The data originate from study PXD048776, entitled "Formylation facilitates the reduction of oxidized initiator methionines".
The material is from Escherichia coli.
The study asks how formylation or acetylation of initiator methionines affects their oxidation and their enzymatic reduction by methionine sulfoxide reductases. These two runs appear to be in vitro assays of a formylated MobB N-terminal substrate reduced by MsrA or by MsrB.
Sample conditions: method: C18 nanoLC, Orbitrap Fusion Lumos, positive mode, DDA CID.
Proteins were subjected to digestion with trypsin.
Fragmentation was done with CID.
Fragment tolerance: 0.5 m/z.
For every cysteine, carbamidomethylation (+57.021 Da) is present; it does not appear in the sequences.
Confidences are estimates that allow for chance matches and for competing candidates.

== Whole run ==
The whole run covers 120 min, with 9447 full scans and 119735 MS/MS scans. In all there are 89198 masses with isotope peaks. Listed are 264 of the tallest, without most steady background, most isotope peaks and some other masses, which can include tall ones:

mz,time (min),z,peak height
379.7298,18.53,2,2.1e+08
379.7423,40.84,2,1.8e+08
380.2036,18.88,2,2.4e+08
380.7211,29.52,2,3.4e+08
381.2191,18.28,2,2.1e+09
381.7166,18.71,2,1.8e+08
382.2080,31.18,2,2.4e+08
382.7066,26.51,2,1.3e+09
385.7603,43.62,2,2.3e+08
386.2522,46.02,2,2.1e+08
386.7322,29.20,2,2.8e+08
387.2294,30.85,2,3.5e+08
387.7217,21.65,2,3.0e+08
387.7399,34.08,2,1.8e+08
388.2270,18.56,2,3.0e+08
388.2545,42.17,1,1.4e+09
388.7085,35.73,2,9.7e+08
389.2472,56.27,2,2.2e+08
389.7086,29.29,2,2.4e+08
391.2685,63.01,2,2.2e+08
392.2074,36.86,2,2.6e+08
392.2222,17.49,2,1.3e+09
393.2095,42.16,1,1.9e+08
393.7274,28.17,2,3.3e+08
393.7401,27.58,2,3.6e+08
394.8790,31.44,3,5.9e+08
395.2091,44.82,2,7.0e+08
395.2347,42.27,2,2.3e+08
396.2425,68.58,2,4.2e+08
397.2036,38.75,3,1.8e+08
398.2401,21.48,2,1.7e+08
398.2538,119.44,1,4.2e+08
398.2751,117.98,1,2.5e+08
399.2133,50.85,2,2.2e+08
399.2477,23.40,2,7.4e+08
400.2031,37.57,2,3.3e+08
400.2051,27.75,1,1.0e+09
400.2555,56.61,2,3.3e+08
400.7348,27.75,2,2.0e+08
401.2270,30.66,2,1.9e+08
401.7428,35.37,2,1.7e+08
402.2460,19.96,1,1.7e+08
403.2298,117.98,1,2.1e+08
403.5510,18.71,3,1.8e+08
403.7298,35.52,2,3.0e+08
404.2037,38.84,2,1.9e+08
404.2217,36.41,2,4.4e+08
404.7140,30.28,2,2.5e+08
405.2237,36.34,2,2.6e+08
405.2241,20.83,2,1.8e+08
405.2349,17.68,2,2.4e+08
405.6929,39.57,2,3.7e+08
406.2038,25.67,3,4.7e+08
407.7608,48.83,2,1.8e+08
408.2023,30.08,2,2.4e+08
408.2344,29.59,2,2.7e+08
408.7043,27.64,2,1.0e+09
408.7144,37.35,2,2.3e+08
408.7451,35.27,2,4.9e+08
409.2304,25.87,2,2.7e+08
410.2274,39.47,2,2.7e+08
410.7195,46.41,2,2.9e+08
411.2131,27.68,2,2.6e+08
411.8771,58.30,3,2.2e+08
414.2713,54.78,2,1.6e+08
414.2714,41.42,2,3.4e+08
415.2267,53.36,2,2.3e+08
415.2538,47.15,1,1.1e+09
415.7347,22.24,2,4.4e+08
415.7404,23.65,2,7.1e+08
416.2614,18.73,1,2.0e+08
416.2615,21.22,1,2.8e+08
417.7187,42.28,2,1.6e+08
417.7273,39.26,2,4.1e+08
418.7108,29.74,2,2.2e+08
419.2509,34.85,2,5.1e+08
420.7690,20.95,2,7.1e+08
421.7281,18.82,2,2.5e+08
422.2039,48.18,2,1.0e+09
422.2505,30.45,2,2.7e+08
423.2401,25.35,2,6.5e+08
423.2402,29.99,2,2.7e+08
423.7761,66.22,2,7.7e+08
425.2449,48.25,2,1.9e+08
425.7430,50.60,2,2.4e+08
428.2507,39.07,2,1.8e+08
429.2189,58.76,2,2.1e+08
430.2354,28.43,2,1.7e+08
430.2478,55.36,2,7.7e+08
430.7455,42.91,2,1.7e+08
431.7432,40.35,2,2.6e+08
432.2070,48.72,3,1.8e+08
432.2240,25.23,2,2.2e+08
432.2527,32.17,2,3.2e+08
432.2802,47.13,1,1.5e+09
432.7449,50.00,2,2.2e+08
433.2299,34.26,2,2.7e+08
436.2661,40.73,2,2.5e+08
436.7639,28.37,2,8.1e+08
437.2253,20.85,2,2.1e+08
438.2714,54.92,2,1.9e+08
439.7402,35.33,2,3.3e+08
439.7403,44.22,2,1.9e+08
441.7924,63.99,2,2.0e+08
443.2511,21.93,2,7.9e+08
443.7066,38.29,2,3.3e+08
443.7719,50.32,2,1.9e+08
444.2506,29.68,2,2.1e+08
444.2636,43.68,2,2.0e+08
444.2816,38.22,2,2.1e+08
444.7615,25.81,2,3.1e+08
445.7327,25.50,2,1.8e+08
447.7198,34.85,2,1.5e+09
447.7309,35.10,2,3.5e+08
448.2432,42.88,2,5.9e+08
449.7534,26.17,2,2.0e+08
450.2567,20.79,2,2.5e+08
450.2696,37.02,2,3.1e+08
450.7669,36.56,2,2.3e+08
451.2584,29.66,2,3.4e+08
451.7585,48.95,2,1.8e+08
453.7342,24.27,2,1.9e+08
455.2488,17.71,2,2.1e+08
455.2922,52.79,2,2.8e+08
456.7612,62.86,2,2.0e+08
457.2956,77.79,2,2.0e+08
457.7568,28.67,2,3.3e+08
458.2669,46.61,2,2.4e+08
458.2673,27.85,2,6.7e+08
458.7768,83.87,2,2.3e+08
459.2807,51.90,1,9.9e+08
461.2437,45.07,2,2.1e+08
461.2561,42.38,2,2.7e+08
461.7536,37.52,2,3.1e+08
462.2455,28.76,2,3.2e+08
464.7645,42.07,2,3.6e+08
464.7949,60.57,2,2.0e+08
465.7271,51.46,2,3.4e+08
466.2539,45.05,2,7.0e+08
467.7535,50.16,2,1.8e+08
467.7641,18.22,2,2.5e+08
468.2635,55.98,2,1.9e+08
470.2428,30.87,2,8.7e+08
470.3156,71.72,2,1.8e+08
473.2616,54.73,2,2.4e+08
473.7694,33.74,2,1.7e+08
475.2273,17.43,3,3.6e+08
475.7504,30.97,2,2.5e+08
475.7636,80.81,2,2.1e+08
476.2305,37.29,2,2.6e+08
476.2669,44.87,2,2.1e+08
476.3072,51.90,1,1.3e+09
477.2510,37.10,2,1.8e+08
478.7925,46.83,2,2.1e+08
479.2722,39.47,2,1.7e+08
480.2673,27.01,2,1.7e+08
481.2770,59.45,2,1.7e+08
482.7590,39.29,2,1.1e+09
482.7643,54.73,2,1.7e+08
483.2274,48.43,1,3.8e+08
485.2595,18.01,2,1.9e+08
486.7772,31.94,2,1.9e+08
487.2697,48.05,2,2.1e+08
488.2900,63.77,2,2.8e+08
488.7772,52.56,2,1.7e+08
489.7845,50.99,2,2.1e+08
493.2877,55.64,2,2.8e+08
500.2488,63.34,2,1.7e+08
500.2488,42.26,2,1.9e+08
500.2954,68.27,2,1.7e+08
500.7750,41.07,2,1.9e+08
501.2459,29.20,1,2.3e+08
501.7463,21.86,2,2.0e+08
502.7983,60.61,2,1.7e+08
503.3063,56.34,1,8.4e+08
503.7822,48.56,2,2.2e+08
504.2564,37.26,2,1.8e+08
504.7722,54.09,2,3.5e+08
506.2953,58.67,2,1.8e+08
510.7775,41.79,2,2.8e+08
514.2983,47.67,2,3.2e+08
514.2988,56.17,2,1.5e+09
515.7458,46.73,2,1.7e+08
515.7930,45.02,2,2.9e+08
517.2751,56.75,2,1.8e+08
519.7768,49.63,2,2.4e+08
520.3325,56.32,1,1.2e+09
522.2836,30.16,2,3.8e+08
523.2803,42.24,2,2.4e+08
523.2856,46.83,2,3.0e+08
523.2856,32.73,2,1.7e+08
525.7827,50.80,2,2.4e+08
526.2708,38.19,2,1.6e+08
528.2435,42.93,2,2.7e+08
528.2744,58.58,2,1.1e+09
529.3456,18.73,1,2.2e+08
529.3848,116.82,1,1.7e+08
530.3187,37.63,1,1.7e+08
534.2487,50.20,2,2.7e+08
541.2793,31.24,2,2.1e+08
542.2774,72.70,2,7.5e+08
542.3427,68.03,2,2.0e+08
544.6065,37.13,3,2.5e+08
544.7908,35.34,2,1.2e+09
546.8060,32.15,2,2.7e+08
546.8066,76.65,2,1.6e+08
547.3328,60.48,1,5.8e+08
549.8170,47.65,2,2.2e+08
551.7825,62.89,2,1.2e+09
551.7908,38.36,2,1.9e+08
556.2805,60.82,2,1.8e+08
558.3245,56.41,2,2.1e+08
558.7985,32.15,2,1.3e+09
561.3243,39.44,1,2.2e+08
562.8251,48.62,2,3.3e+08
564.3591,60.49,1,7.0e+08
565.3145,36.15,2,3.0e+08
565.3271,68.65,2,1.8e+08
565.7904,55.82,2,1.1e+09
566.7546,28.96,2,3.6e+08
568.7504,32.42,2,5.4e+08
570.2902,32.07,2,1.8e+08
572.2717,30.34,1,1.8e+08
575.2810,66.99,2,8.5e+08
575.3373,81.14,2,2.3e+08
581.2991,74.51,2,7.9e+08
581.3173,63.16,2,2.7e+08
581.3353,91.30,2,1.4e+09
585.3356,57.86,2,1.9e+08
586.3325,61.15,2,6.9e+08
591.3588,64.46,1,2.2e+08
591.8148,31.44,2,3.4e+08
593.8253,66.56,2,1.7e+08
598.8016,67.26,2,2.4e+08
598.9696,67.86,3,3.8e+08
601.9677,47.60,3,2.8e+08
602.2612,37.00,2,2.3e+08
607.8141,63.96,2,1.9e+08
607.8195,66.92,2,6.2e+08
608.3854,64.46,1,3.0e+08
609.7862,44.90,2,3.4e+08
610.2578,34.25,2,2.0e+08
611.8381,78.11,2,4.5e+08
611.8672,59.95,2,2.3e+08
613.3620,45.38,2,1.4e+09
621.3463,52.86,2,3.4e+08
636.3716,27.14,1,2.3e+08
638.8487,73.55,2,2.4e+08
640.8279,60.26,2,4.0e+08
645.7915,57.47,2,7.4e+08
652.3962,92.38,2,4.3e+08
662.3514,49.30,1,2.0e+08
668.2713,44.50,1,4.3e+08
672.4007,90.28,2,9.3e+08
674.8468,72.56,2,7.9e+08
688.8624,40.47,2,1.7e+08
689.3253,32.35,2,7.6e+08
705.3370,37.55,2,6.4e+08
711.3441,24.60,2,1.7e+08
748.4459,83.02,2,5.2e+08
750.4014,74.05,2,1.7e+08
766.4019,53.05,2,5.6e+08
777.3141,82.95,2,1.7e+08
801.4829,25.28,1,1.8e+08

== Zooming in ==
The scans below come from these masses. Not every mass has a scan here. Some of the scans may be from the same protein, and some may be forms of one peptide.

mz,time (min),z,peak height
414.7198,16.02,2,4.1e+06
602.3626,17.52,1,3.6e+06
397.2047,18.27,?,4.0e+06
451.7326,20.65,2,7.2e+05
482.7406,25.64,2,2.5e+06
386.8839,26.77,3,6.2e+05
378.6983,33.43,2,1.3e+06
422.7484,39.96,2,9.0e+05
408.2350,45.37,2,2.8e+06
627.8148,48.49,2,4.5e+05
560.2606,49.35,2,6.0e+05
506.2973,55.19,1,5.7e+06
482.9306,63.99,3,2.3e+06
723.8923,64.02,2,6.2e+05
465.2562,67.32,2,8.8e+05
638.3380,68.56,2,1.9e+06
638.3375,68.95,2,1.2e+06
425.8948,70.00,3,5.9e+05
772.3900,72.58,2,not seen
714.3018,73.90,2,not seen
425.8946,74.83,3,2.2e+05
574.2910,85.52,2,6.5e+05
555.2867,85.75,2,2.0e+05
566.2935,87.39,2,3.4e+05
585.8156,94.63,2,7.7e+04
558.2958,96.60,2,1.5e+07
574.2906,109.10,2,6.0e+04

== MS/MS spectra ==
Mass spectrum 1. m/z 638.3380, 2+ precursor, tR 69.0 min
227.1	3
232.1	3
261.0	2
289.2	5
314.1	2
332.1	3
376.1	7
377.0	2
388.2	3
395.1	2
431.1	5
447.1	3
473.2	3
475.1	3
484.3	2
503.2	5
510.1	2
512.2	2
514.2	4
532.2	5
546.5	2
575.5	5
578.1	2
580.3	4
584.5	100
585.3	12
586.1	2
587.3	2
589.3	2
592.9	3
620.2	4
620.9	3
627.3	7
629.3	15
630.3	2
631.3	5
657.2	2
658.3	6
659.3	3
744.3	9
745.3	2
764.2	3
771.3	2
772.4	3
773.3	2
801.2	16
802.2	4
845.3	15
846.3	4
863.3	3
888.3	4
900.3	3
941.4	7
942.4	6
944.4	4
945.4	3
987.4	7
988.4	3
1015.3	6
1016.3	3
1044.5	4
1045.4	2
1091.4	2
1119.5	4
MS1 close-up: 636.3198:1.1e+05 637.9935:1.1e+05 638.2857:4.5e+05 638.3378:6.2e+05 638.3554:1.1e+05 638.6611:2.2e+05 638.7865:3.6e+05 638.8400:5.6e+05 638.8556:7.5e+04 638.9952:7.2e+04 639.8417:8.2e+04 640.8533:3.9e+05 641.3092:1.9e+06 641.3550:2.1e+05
Peptide matches:
* (+26)-ASFVTLQDVGGR, fairly confident, 85%
Source protein: Lysine--tRNA ligase, heat inducible (lysU, P0A8N6) (or a close relative)
Identified fragments:
  629.3 precursor-18^2
  845.3 y(8)
  744.3 y(7)
  627.3 b(6)-18
  987.4 b(9)
  532.2 b(5)
  631.3 y(6)
  431.1 b(4)
  289.2 y(3)
  503.2 y(5)
  846.3 y(8) 13C
  514.2 b(5)-18
  1044.5 b(10)
  944.4 y(9)
  888.3 b(8)
  945.4 y(9) 13C
  388.2 y(4)
  988.4 b(9) 13C
  332.1 b(3)
  232.1 y(2)
  314.1 b(3)-18
  1045.4 b(10) 13C
  773.3 b(7)

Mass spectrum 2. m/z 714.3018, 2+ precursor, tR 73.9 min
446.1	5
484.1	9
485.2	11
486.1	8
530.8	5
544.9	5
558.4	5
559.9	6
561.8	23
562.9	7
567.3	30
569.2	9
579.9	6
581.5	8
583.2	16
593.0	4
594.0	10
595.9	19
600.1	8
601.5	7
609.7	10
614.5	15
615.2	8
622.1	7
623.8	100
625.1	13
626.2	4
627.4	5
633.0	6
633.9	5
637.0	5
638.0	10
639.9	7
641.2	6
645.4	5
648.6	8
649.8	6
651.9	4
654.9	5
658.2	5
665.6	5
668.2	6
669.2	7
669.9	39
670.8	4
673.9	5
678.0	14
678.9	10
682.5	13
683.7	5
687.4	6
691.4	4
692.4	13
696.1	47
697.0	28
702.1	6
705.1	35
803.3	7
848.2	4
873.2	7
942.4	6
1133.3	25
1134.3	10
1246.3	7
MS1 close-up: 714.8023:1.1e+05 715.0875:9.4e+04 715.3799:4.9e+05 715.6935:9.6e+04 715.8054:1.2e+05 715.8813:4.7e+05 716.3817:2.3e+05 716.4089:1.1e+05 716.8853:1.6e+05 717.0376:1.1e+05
Peptide matches:
* HNPEFTM(ox)MELY, leaning, 80%
* HNPEFTMM(ox)ELY, doubtful, 15%
Source protein: Lysine--tRNA ligase, heat inducible (lysU, P0A8N6) (or a close relative)
Identified fragments under the best match:
  623.8 b(10)^2
  705.1 precursor-18^2
  567.3 b(9)^2
  1133.3 b(9)
  625.1 b(5)
  1134.3 b(9) 13C
  803.3 y(6)
  626.2 b(5) 13C

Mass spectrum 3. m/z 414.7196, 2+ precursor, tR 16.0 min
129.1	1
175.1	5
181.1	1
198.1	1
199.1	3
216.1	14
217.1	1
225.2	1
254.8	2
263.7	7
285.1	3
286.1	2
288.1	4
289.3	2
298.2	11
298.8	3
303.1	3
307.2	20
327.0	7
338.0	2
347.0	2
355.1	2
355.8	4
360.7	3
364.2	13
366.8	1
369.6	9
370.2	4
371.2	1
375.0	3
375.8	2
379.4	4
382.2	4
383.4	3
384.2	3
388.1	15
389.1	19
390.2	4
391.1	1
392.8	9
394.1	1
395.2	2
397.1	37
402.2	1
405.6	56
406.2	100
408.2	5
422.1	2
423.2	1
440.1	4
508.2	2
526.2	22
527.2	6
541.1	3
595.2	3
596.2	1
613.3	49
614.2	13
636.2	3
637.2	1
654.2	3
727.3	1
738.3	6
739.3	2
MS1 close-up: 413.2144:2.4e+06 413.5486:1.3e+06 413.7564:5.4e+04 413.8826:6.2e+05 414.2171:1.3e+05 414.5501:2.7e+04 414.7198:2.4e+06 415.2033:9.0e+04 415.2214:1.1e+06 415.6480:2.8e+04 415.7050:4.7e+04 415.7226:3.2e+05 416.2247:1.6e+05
Peptide matches:
* TNSHTIR, confident, 99%
Source protein: Lysine--tRNA ligase, heat inducible (lysU, P0A8N6) (or a close relative)
Identified fragments:
  405.6 precursor-18^2
  613.3 y(5)
  526.2 y(4)
  307.2 y(5)^2
  389.1 y(3)
  216.1 b(2)
  364.2 y(6)^2
  614.2 y(5) 13C
  298.2 y(5)-18^2
  263.7 y(4)^2
  527.2 y(4) 13C
  175.1 y(1)
  288.1 y(2)
  440.1 b(4)
  390.2 y(3) 13C
  303.1 b(3)
  636.2 b(6)-18
  595.2 y(5)-18
  541.1 b(5)
  199.1 b(2)-17
  285.1 b(3)-18
  654.2 b(6)
  596.2 y(5)-18 13C

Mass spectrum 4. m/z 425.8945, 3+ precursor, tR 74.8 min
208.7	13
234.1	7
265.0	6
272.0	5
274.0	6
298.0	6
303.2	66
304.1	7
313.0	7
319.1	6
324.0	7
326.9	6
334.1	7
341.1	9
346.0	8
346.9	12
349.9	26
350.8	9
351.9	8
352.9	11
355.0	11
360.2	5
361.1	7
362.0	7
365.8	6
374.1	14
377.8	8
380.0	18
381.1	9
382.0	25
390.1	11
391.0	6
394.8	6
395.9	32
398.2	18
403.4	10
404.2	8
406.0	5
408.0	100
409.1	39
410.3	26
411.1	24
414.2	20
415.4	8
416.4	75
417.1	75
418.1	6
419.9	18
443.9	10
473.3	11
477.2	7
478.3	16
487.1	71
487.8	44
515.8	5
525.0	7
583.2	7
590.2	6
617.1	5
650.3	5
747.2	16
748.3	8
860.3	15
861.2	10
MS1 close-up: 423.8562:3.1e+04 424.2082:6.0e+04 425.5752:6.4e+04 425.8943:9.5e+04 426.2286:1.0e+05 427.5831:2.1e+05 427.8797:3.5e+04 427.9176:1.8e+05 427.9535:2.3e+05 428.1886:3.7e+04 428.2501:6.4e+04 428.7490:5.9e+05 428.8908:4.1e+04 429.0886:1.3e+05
Peptide matches:
* KW(diox)DLGDIIGAR, leaning, 75%
Source protein: Lysine--tRNA ligase, heat inducible (lysU, P0A8N6), if the peptide is right
Identified fragments:
  408.0 y(8)^2
  416.4 y(4)
  487.1 b(8)^2
  303.2 y(3)
  419.9 precursor-18^3
  398.2 y(4)-18
  478.3 b(8)-18^2
  747.2 b(6)
  860.3 b(7)
  374.1 b(6)^2
  208.7 y(4)^2
  861.2 b(7) 13C
  748.3 b(6) 13C
  319.1 a(2)
  515.8 b(9)^2

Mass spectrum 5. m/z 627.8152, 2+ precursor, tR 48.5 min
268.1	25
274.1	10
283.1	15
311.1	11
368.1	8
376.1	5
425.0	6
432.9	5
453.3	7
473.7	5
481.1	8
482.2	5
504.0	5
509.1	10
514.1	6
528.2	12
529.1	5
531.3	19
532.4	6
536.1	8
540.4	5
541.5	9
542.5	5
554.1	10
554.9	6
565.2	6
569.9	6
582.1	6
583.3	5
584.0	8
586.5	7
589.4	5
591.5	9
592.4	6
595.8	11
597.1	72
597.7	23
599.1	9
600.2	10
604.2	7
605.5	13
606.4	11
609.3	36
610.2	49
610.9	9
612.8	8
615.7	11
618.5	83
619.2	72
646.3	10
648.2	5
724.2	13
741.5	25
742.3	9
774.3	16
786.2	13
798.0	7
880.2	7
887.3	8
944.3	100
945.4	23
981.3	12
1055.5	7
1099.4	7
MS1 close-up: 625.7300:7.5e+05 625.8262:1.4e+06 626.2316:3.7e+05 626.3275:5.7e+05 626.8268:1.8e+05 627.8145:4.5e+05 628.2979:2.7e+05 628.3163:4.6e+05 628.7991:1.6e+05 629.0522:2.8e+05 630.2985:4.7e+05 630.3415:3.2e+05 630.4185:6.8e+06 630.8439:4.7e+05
Peptide matches:
* (+26)-FHGLQDQEVR, leaning, 80%
Source protein: Lysine--tRNA ligase, heat inducible (lysU, P0A8N6), if the peptide is right
Identified fragments:
  944.3 y(8)
  618.5 precursor-18^2
  609.3 b(5)
  945.4 y(8) 13C
  531.3 y(4)
  774.3 y(6)
  283.1 a(2)
  724.2 b(6)
  981.3 b(8)
  311.1 b(2)
  274.1 y(2)
  646.3 y(5)
  541.5 y(9)^2
  481.1 b(4)
  368.1 b(3)
  887.3 y(7)
  453.3 a(4)
  532.4 y(4) 13C

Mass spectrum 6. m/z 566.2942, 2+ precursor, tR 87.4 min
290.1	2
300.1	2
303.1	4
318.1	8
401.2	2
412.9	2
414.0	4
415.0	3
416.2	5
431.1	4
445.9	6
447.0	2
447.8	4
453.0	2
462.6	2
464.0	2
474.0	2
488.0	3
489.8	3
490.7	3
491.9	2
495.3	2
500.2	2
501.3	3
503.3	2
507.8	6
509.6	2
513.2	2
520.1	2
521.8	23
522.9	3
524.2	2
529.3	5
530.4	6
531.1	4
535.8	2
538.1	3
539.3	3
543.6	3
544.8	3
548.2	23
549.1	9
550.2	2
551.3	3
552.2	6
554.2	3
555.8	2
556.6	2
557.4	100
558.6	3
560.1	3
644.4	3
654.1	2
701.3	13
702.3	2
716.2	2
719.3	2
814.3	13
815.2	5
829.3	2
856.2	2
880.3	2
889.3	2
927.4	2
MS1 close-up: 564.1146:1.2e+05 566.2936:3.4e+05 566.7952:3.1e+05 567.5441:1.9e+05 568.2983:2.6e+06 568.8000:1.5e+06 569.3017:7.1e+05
Peptide matches:
* W(ox)DLGDIIGAR, leaning, 70%
Source protein: Lysine--tRNA ligase, heat inducible (lysU, P0A8N6), if the peptide is right
Identified fragments:
  557.4 precursor-18^2
  814.3 y(8)
  701.3 y(7)
  318.1 b(2)
  815.2 y(8) 13C
  529.3 y(5)
  416.2 y(4)
  303.1 y(3)
  431.1 b(3)
  644.4 y(6)
  702.3 y(7) 13C
  829.3 b(7)
  300.1 b(2)-18
  716.2 b(6)

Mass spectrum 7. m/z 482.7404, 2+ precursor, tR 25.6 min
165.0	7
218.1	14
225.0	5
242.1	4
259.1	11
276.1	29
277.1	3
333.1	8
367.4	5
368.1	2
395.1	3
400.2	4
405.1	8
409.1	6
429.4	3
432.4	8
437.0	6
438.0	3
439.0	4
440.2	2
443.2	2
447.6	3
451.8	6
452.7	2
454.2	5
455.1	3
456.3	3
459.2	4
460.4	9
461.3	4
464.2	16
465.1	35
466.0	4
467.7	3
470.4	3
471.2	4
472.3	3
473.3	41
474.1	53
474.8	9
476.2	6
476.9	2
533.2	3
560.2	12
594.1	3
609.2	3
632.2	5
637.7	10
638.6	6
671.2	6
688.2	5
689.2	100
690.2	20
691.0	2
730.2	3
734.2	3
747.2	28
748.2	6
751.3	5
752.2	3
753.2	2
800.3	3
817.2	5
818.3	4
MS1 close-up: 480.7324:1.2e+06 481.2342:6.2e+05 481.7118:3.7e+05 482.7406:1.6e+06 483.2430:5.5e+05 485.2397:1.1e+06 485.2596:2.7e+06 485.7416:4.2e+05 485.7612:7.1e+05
Peptide matches:
* FQEQVN(deam)AK, confident, 99%
Source protein: Lysine--tRNA ligase, heat inducible (lysU, P0A8N6)
Identified fragments:
  689.2 y(6)
  474.1 precursor-18^2
  276.1 b(2)
  747.2 b(6)
  690.2 y(6) 13C
  218.1 y(2)
  560.2 y(5)
  259.1 b(2)-17
  405.1 b(3)
  333.1 y(3)
  748.2 b(6) 13C
  632.2 b(5)
  817.2 y(7)
  533.2 b(4)

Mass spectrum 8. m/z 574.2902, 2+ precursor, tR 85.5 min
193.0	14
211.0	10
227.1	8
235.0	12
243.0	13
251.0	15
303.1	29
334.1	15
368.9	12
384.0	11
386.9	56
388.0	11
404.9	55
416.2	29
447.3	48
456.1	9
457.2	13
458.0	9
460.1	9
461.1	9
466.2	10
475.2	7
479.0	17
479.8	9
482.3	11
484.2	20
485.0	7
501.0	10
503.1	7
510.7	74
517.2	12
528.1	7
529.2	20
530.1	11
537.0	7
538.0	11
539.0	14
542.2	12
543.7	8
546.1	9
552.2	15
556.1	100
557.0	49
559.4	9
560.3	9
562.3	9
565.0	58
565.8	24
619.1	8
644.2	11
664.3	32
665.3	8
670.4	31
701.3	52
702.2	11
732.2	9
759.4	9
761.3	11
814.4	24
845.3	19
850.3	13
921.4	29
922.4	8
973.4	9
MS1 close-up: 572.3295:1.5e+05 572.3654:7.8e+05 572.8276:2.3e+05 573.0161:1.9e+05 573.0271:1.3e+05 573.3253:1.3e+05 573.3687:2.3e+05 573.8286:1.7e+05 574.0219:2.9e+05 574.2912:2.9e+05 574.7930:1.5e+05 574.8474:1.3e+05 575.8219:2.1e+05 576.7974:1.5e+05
Peptide matches:
* W(diox)DLGDIIGAR, fairly confident, 90%
Source protein: Lysine--tRNA ligase, heat inducible (lysU, P0A8N6)
Identified fragments:
  565.0 precursor-18^2
  701.3 y(7)
  303.1 y(3)
  416.2 y(4)
  814.4 y(8)
  529.2 y(5)
  845.3 b(7)
  334.1 b(2)
  644.2 y(6)
  702.2 y(7) 13C
  973.4 b(9)
  732.2 b(6)
  619.1 b(5)

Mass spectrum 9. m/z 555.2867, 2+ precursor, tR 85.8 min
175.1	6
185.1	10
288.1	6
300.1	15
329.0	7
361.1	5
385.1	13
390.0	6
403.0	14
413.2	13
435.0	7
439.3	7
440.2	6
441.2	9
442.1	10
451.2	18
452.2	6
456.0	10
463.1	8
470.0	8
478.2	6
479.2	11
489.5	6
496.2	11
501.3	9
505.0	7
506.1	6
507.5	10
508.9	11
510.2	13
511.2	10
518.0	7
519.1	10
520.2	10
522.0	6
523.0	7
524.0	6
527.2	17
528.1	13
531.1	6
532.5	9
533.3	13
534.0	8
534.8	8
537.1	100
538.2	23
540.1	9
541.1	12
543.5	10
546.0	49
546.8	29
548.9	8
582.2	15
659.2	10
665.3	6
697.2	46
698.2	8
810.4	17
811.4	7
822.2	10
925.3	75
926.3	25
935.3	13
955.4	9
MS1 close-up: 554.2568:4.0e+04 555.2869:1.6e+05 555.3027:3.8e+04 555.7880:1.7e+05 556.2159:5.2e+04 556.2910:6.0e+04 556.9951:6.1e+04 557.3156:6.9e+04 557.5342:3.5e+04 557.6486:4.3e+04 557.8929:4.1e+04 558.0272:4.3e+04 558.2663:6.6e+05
Peptide matches:
* ALDLDMYLR, confident, 99%
Source protein: Lysine--tRNA ligase, heat inducible (lysU, P0A8N6) (or a close relative)
Identified fragments:
  925.3 y(7)
  546.0 precursor-18^2
  697.2 y(5)
  926.3 y(7) 13C
  451.2 y(3)
  810.4 y(6)
  582.2 y(4)
  300.1 b(3)
  413.2 b(4)
  510.2 b(5)-18
  385.1 a(4)
  935.3 b(8)
  659.2 b(6)
  185.1 b(2)
  822.2 b(7)
  463.1 y(7)^2
  698.2 y(5) 13C
  811.4 y(6) 13C
  452.2 y(3) 13C
  288.1 y(2)
  175.1 y(1)

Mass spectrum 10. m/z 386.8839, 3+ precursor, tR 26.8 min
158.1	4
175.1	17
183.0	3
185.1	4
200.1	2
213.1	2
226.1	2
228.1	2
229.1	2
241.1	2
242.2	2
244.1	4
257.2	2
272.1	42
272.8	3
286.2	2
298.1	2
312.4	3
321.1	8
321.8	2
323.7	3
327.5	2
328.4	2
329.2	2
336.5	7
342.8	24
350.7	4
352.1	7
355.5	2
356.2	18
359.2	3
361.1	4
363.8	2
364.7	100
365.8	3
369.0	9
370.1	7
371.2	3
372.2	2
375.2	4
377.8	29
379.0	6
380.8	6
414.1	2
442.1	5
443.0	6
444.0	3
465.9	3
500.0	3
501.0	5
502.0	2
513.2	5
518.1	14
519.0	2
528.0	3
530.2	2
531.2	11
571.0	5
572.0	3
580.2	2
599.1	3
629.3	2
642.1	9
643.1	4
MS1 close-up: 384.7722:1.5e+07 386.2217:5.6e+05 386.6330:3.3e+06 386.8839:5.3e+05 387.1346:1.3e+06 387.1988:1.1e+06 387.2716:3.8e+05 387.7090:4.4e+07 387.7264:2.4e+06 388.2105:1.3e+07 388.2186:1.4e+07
Peptide matches:
* KLAEAQEELK, fairly confident, 90%
Source protein: Protein YqjC (yqjC, P42616)
Identified fragments:
  518.1 y(4)
  321.1 b(6)^2
  442.1 b(4)
  513.2 b(5)
  519.0 y(4) 13C

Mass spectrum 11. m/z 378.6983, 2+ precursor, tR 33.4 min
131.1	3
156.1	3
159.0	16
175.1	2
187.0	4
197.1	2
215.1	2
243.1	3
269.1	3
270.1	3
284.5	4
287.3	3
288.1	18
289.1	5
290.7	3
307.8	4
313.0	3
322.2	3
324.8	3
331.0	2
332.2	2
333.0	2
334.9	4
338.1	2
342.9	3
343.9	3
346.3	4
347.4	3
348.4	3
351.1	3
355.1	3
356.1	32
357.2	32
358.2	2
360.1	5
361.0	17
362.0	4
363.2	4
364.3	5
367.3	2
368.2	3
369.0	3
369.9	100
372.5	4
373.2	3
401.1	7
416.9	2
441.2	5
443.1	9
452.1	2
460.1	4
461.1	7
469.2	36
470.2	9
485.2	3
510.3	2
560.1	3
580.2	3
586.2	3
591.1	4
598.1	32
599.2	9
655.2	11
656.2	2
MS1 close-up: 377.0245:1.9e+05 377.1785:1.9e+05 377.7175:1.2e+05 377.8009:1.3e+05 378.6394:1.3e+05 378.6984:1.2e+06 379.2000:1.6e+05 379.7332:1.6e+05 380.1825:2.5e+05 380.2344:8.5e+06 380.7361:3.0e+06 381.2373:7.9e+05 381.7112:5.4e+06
Peptide matches:
* TGELSIH, confident, 99%
Source protein: Lysine--tRNA ligase, heat inducible (lysU, P0A8N6) (or a close relative)
Identified fragments:
  369.9 precursor-18^2
  469.2 y(4)
  598.1 y(5)
  356.1 y(3)
  288.1 b(3)
  159.0 b(2)
  655.2 y(6)
  599.2 y(5) 13C
  401.1 b(4)
  269.1 y(2)
  156.1 y(1)
  580.2 y(5)-18
  131.1 a(2)
  656.2 y(6) 13C

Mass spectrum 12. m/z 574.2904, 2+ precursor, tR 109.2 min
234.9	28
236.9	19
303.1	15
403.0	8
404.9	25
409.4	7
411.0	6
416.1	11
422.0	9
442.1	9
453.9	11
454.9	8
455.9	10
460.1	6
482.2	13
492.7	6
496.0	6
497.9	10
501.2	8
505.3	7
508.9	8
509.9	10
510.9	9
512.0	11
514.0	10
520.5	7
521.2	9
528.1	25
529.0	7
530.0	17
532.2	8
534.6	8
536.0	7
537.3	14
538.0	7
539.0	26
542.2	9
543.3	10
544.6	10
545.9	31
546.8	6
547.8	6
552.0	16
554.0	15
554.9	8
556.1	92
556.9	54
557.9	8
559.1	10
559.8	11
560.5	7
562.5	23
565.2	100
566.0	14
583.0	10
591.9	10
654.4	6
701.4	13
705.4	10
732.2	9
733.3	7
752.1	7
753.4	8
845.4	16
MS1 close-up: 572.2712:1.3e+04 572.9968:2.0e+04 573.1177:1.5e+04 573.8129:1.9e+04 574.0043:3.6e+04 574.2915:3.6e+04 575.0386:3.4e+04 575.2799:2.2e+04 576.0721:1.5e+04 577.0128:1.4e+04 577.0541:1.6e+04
Peptide matches:
* W(diox)DLGDIIGAR, doubtful, 30%
Source protein: Lysine--tRNA ligase, heat inducible (lysU, P0A8N6), if the peptide is right
Identified fragments:
  565.2 precursor-18^2
  845.4 b(7)
  303.1 y(3)
  701.4 y(7)
  416.1 y(4)
  732.2 b(6)

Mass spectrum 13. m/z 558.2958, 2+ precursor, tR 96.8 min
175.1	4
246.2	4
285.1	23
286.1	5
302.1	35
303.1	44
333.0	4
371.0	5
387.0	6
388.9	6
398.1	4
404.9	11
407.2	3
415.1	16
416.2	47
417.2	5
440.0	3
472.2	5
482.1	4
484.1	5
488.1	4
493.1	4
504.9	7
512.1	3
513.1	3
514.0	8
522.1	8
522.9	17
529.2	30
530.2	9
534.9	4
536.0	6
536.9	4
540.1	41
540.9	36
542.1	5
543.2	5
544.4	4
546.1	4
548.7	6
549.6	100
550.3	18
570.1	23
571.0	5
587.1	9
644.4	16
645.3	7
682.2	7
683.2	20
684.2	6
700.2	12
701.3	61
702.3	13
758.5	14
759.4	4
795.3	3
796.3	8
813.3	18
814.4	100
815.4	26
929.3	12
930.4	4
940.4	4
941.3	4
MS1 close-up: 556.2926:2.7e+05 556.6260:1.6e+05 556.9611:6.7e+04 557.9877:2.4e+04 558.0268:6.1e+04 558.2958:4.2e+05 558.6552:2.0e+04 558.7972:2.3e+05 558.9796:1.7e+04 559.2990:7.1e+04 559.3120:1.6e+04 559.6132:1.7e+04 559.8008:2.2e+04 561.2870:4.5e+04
Relative to scan 8, the neutral mass is about 31.99 Da lighter. Recurring here: that scan's y(3), y(4), y(5), y(6), y(7) and y(8). Shifted by that mass: that scan's b(2) to 302.1, b(5) to 587.1, b(6) to 700.2, b(7) to 813.3, b(9) to 941.3.
Peptide matches:
* WDLGDIIGAR, confident, 99%
Source protein: Lysine--tRNA ligase, heat inducible (lysU, P0A8N6)
Identified fragments:
  814.4 y(8)
  549.6 precursor-18^2
  701.3 y(7)
  416.2 y(4)
  303.1 y(3)
  302.1 b(2)
  529.2 y(5)
  815.4 y(8) 13C
  285.1 y(3)-18
  813.3 b(7)
  644.4 y(6)
  415.1 b(3)
  702.3 y(7) 13C
  929.3 y(9)
  700.2 b(6)
  530.2 y(5) 13C
  587.1 b(5)
  645.3 y(6) 13C
  682.2 b(6)-18
  472.2 b(4)
  417.2 y(4) 13C
  246.2 y(2)
  941.3 b(9)
  930.4 y(9) 13C
  175.1 y(1)
  795.3 b(7)-18

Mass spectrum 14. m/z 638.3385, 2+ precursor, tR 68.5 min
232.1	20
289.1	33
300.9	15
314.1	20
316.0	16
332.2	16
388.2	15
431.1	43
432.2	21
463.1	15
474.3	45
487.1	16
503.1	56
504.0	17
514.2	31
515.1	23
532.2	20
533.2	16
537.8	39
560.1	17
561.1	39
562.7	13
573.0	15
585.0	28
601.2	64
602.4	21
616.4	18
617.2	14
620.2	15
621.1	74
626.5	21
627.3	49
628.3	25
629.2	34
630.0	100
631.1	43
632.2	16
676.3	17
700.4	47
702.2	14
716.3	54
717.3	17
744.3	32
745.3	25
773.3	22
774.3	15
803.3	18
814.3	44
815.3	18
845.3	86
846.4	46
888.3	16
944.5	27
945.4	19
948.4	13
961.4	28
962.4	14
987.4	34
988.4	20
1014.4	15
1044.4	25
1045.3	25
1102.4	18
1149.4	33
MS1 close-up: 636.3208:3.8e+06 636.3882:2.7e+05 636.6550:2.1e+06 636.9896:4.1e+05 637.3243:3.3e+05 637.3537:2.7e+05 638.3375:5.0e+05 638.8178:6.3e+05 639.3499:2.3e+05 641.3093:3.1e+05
Same precursor as scan 1. Shared peaks include scan 1's b(10), y(2), y(3), y(4), y(5), y(7), y(8) and y(9).
Peptide matches:
* (+26)-ASFVTLQDVGGR, leaning, 80%
Source protein: Lysine--tRNA ligase, heat inducible (lysU, P0A8N6) (or a close relative), if the peptide is right
Identified fragments:
  845.3 y(8)
  503.1 y(5)
  627.3 b(6)-18
  846.4 y(8) 13C
  431.1 b(4)
  987.4 b(9)
  629.2 precursor-18^2
  289.1 y(3)
  744.3 y(7)
  514.2 b(5)-18
  944.5 y(9)
  1044.4 b(10)
  628.3 b(6)-18 13C
  773.3 b(7)
  532.2 b(5)
  988.4 b(9) 13C
  232.1 y(2)
  314.1 b(3)-18
  945.4 y(9) 13C
  504.0 y(5) 13C
  332.2 b(3)
  316.0 y(6)^2
  888.3 b(8)
  388.2 y(4)
  774.3 b(7) 13C

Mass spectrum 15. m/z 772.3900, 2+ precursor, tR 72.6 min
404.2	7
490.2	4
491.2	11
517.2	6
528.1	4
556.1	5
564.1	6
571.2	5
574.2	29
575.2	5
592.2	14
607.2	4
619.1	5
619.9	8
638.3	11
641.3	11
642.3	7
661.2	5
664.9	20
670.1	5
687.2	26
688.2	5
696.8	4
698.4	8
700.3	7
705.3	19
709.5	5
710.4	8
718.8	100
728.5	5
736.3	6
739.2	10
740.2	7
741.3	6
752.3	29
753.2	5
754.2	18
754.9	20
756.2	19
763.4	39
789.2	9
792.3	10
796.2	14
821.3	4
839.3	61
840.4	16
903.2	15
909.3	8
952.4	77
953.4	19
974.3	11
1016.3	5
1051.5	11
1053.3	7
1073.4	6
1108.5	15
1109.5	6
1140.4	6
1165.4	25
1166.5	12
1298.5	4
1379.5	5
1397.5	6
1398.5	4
Peptide matches:
* GSAYGGVLSNFSGTVK, confident, 99%
Source protein: Type 1 fimbrin D-mannose specific adhesin (fimH, P08191)
Identified fragments:
  952.4 y(9)
  839.3 y(8)
  763.4 precursor-18^2
  574.2 b(7)-18
  752.3 y(7)
  687.2 b(8)-18
  1165.4 y(12)
  664.9 y(13)^2
  953.4 y(9) 13C
  705.3 b(8)
  840.4 y(8) 13C
  1108.5 y(11)
  592.2 b(7)
  1166.5 y(12) 13C
  1051.5 y(10)
  491.2 y(5)
  638.3 y(6)
  792.3 b(9)
  1053.3 b(11)
  404.2 y(4)
  700.3 y(14)^2
  1109.5 y(11) 13C
  1397.5 b(15)
  1140.4 b(12)
  753.2 y(7) 13C
  688.2 b(8)-18 13C
  821.3 y(8)-18
  1398.5 b(15) 13C
  1298.5 b(14)

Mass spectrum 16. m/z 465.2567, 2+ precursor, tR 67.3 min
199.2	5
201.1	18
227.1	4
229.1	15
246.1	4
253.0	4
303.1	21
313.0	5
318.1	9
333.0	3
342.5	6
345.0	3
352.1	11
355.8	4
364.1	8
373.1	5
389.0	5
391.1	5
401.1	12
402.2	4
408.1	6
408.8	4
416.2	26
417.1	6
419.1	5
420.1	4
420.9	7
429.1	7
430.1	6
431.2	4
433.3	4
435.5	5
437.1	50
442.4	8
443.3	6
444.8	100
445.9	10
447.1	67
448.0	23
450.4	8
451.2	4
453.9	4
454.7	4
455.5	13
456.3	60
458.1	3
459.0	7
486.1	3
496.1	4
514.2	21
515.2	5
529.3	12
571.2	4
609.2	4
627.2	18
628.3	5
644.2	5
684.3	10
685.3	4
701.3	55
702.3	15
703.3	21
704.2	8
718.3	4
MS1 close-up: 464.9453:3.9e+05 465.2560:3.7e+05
Relative to scan 13, the neutral mass is about 186.08 Da lighter. Shared peaks include scan 13's y(2), y(3), y(4), y(5), y(6) and y(7). Shifted by that mass: that scan's b(3) to 229.1 (b(2) here), b(5) to 401.1 (b(4) here), b(6) to 514.2 (b(5) here), b(7) to 627.2 (b(6) here).
Peptide matches:
* DLGDIIGAR, confident, 99%
Source protein: Lysine--tRNA ligase, heat inducible (lysU, P0A8N6)
Identified fragments:
  456.3 precursor-18^2
  701.3 y(7)
  416.2 y(4)
  303.1 y(3)
  514.2 b(5)
  627.2 b(6)
  201.1 a(2)
  229.1 b(2)
  702.3 y(7) 13C
  401.1 b(4)
  529.3 y(5)
  684.3 b(7)
  417.1 y(4) 13C
  515.2 b(5) 13C
  373.1 a(4)
  644.2 y(6)
  628.3 b(6) 13C
  609.2 b(6)-18
  402.2 b(4) 13C
  246.1 y(2)
  685.3 b(7) 13C
  496.1 b(5)-18

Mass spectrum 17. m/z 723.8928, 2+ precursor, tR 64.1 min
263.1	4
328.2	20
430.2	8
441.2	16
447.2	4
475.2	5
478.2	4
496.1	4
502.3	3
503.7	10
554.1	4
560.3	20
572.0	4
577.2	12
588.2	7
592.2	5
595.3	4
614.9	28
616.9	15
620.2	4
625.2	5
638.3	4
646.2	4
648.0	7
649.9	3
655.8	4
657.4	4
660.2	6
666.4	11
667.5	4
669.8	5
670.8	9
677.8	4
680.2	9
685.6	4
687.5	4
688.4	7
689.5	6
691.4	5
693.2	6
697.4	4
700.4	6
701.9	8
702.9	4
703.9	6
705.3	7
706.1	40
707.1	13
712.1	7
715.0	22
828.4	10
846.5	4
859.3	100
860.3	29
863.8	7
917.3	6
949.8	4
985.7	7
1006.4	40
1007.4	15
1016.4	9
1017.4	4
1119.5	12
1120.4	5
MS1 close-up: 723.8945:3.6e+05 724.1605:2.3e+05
Peptide matches:
* DVILFPAM(diox)RPQK, fairly confident, 90%
Source protein: Lysine--tRNA ligase, heat inducible (lysU, P0A8N6)
Identified fragments:
  859.3 y(7)
  1006.4 y(8)
  860.3 y(7) 13C
  715.0 precursor-18^2
  328.2 b(3)
  560.3 a(5) or y(9)^2
  441.2 b(4)
  1007.4 y(8) 13C
  616.9 y(10)^2
  1119.5 y(9)
  666.4 y(11)^2
  503.7 y(8)^2
  430.2 y(7)^2
  588.2 b(5)
  691.4 y(5)
  1120.4 y(9) 13C

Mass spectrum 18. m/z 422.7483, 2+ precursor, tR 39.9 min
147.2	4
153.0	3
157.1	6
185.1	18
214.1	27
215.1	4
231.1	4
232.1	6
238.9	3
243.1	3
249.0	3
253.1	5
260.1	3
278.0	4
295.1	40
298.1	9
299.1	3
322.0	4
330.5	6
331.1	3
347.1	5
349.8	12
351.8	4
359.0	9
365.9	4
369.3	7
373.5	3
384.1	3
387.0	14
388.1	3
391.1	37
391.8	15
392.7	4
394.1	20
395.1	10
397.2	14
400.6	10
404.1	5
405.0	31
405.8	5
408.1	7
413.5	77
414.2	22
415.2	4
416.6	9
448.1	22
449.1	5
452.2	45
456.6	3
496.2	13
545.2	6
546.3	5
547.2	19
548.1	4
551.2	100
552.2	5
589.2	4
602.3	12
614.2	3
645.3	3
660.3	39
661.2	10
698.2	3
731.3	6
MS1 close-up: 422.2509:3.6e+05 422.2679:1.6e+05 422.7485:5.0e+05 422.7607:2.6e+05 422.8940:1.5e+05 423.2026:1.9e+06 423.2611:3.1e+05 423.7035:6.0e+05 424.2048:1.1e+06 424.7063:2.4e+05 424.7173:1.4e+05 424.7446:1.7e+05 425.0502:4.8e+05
Peptide matches:
* IALVTDGR, confident, 99%
Source protein: Phosphogluconate dehydratase (edd, P0ADF7)
Identified fragments:
  413.5 precursor-18^2
  660.3 y(6)
  214.1 y(2)-18
  448.1 y(4)
  547.2 y(5)
  185.1 b(2)
  397.2 b(4)
  661.2 y(6) 13C
  298.1 b(3)
  232.1 y(2)
  731.3 y(7)
  449.1 y(4) 13C
  347.1 y(3)
  548.1 y(5) 13C

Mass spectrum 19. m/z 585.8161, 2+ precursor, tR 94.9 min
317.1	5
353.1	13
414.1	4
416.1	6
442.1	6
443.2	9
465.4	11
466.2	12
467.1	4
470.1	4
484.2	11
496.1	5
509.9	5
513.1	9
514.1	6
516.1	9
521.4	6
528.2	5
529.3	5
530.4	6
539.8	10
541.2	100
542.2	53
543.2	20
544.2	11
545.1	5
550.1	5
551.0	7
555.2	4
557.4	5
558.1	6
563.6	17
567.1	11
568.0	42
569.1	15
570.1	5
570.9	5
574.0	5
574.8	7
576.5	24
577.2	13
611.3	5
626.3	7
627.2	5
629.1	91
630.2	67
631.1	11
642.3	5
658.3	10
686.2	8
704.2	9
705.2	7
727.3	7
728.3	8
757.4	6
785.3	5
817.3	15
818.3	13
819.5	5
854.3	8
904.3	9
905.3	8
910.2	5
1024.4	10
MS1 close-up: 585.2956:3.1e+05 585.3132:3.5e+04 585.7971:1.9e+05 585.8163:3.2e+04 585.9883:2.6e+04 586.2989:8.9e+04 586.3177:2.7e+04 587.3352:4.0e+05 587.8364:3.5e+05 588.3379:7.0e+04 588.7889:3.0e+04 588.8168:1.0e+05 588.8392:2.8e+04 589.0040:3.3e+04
Peptide matches:
* KHSICPSGKR isolated at M+1, tentative, 45%
Source protein: Peptidyl-prolyl cis-trans isomerase C (ppiC, P0A9L7), if the peptide is right
Identified fragments:
  576.5 precursor-18^2
  817.3 y(7)
  353.1 b(3)
  466.2 b(4)
  1024.4 y(9)-17
  704.2 y(6)
  904.3 y(8)
  686.2 y(6)-18
  626.3 b(5)
  467.1 b(4) 13C

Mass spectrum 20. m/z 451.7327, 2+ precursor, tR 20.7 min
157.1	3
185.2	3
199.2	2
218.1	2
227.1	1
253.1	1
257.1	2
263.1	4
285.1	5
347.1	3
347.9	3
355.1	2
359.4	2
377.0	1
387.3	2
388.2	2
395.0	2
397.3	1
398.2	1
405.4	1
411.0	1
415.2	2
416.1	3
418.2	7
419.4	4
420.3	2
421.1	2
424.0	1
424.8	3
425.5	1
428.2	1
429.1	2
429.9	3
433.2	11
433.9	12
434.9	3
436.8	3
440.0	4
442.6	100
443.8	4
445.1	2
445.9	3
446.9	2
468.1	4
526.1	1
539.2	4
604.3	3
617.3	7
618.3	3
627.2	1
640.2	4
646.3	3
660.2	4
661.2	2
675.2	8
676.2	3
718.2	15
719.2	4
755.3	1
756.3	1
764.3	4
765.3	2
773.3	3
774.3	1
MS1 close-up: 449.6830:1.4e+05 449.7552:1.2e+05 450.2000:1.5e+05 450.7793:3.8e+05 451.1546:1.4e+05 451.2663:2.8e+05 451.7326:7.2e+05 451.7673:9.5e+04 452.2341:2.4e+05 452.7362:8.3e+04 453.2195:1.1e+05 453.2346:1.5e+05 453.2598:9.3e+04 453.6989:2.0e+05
Peptide matches:
* QQDLAEAK, confident, 98%
Source protein: Protein YqjC (yqjC, P42616)
Identified fragments:
  442.6 precursor-18^2
  418.2 y(4)
  468.1 b(4)-17
  539.2 b(5)-17
  347.1 y(3)
  646.3 y(6)
  257.1 b(2)

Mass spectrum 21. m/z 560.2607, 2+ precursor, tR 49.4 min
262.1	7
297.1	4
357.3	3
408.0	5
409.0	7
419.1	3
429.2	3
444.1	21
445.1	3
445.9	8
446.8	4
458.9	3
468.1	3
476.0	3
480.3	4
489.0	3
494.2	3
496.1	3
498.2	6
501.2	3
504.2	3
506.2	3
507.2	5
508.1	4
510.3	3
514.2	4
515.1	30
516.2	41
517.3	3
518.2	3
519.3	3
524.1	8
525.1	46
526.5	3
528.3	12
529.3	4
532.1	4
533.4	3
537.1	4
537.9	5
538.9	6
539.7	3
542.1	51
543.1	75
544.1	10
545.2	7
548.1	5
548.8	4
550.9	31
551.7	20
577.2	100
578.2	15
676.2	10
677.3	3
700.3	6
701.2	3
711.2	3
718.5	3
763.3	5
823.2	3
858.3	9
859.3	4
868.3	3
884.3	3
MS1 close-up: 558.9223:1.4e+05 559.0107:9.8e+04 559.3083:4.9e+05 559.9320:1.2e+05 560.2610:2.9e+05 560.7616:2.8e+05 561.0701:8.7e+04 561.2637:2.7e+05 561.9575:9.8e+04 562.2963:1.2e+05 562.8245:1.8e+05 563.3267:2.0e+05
Peptide matches:
* (pyro)-QGQM(ox)VPAFDK, confident, 99%
Source protein: Peptidyl-prolyl cis-trans isomerase C (ppiC, P0A9L7)
Identified fragments:
  577.2 y(5)
  543.1 b(5)
  525.1 b(5)-18
  550.9 precursor-18^2
  444.1 b(4)
  578.2 y(5) 13C
  544.1 b(5) 13C
  676.2 y(6)
  858.3 b(8)
  409.0 y(3)
  262.1 y(2)
  297.1 b(3)
  480.3 y(4)
  859.3 b(8) 13C
  445.1 b(4) 13C
  677.3 y(6) 13C
  711.2 b(7)

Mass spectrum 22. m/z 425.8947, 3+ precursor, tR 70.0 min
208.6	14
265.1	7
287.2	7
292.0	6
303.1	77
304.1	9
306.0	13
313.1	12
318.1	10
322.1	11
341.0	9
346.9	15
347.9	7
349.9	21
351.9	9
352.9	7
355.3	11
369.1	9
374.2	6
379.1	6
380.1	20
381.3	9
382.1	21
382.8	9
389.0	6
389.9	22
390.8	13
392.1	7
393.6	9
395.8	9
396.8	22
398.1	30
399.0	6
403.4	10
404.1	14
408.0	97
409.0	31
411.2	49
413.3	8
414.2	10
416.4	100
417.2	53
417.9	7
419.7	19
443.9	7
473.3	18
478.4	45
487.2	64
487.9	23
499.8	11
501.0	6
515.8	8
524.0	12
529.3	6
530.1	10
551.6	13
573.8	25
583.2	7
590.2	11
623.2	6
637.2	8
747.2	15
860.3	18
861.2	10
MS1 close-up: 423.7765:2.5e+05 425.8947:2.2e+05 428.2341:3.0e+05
Relative to scan 8, this peptide measures about 128.10 Da heavier. Shared peaks include scan 8's y(3), y(4) and y(5). Shifted by that mass: that scan's b(5) to 747.2 (b(6) here), b(6) to 860.3 (b(7) here).
Peptide matches:
* KW(diox)DLGDIIGAR, leaning, 80%
Source protein: Lysine--tRNA ligase, heat inducible (lysU, P0A8N6), if the peptide is right
Identified fragments:
  416.4 y(4)
  408.0 y(8)^2
  303.1 y(3)
  487.2 b(8)^2
  478.4 b(8)-18^2
  860.3 b(7)
  747.2 b(6)
  346.9 b(2)
  208.6 y(4)^2
  861.2 b(7) 13C
  515.8 b(9)^2
  265.1 y(5)^2
  529.3 y(5)
  374.2 b(6)^2

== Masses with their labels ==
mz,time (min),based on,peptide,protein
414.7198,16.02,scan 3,TNSHTIR,lysU (or a close relative)
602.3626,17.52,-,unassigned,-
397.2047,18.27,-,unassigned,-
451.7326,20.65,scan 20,QQDLAEAK,yqjC
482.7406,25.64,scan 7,FQEQVN(deam)AK,lysU
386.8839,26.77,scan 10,KLAEAQEELK,yqjC
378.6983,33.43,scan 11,TGELSIH,lysU (or a close relative)
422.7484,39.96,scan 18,IALVTDGR,edd
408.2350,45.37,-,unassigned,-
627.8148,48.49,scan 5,(+26)-FHGLQDQEVR (uncertain),"lysU, if the peptide is right"
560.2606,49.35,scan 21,(pyro)-QGQM(ox)VPAFDK,ppiC
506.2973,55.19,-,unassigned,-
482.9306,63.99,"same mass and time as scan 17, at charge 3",DVILFPAM(diox)RPQK,lysU
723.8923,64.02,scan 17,DVILFPAM(diox)RPQK,lysU
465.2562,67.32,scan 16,DLGDIIGAR,lysU
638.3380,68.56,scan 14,(+26)-ASFVTLQDVGGR (uncertain),"lysU (or a close relative), if the peptide is right"
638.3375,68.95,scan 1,(+26)-ASFVTLQDVGGR,lysU (or a close relative)
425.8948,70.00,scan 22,KW(diox)DLGDIIGAR (uncertain),"lysU, if the peptide is right"
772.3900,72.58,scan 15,GSAYGGVLSNFSGTVK,fimH
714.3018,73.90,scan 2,HNPEFTM(ox)MELY (site uncertain),lysU (or a close relative)
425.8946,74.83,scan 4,KW(diox)DLGDIIGAR (uncertain),"lysU, if the peptide is right"
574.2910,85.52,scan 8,W(diox)DLGDIIGAR,lysU
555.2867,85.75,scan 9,ALDLDMYLR,lysU (or a close relative)
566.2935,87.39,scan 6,W(ox)DLGDIIGAR (uncertain),"lysU, if the peptide is right"
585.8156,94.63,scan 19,KHSICPSGKR isolated at M+1 (only a guess),"ppiC, if the peptide is right"
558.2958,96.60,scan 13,WDLGDIIGAR,lysU
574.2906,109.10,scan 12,W(diox)DLGDIIGAR (only a guess),"lysU, if the peptide is right"

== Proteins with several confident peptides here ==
- Scans 1, 2, 3, 7, 8, 9, 11, 13, 16 and 17: 9 peptides of Lysine--tRNA ligase, heat inducible (lysU, P0A8N6). These scans cover residues 83-94, 116-125, 133-139, 229-237, 271-281, 440-447 and 487-505 of its 505 residues. 5 of the peptides could also come from a close relative. Scans 4, 5, 6, 12, 14 and 22 may belong here too.
- Scans 10 and 20: 2 peptides of Protein YqjC (yqjC, P42616). These scans cover residues 85-92 and 106-115 of its 122 residues.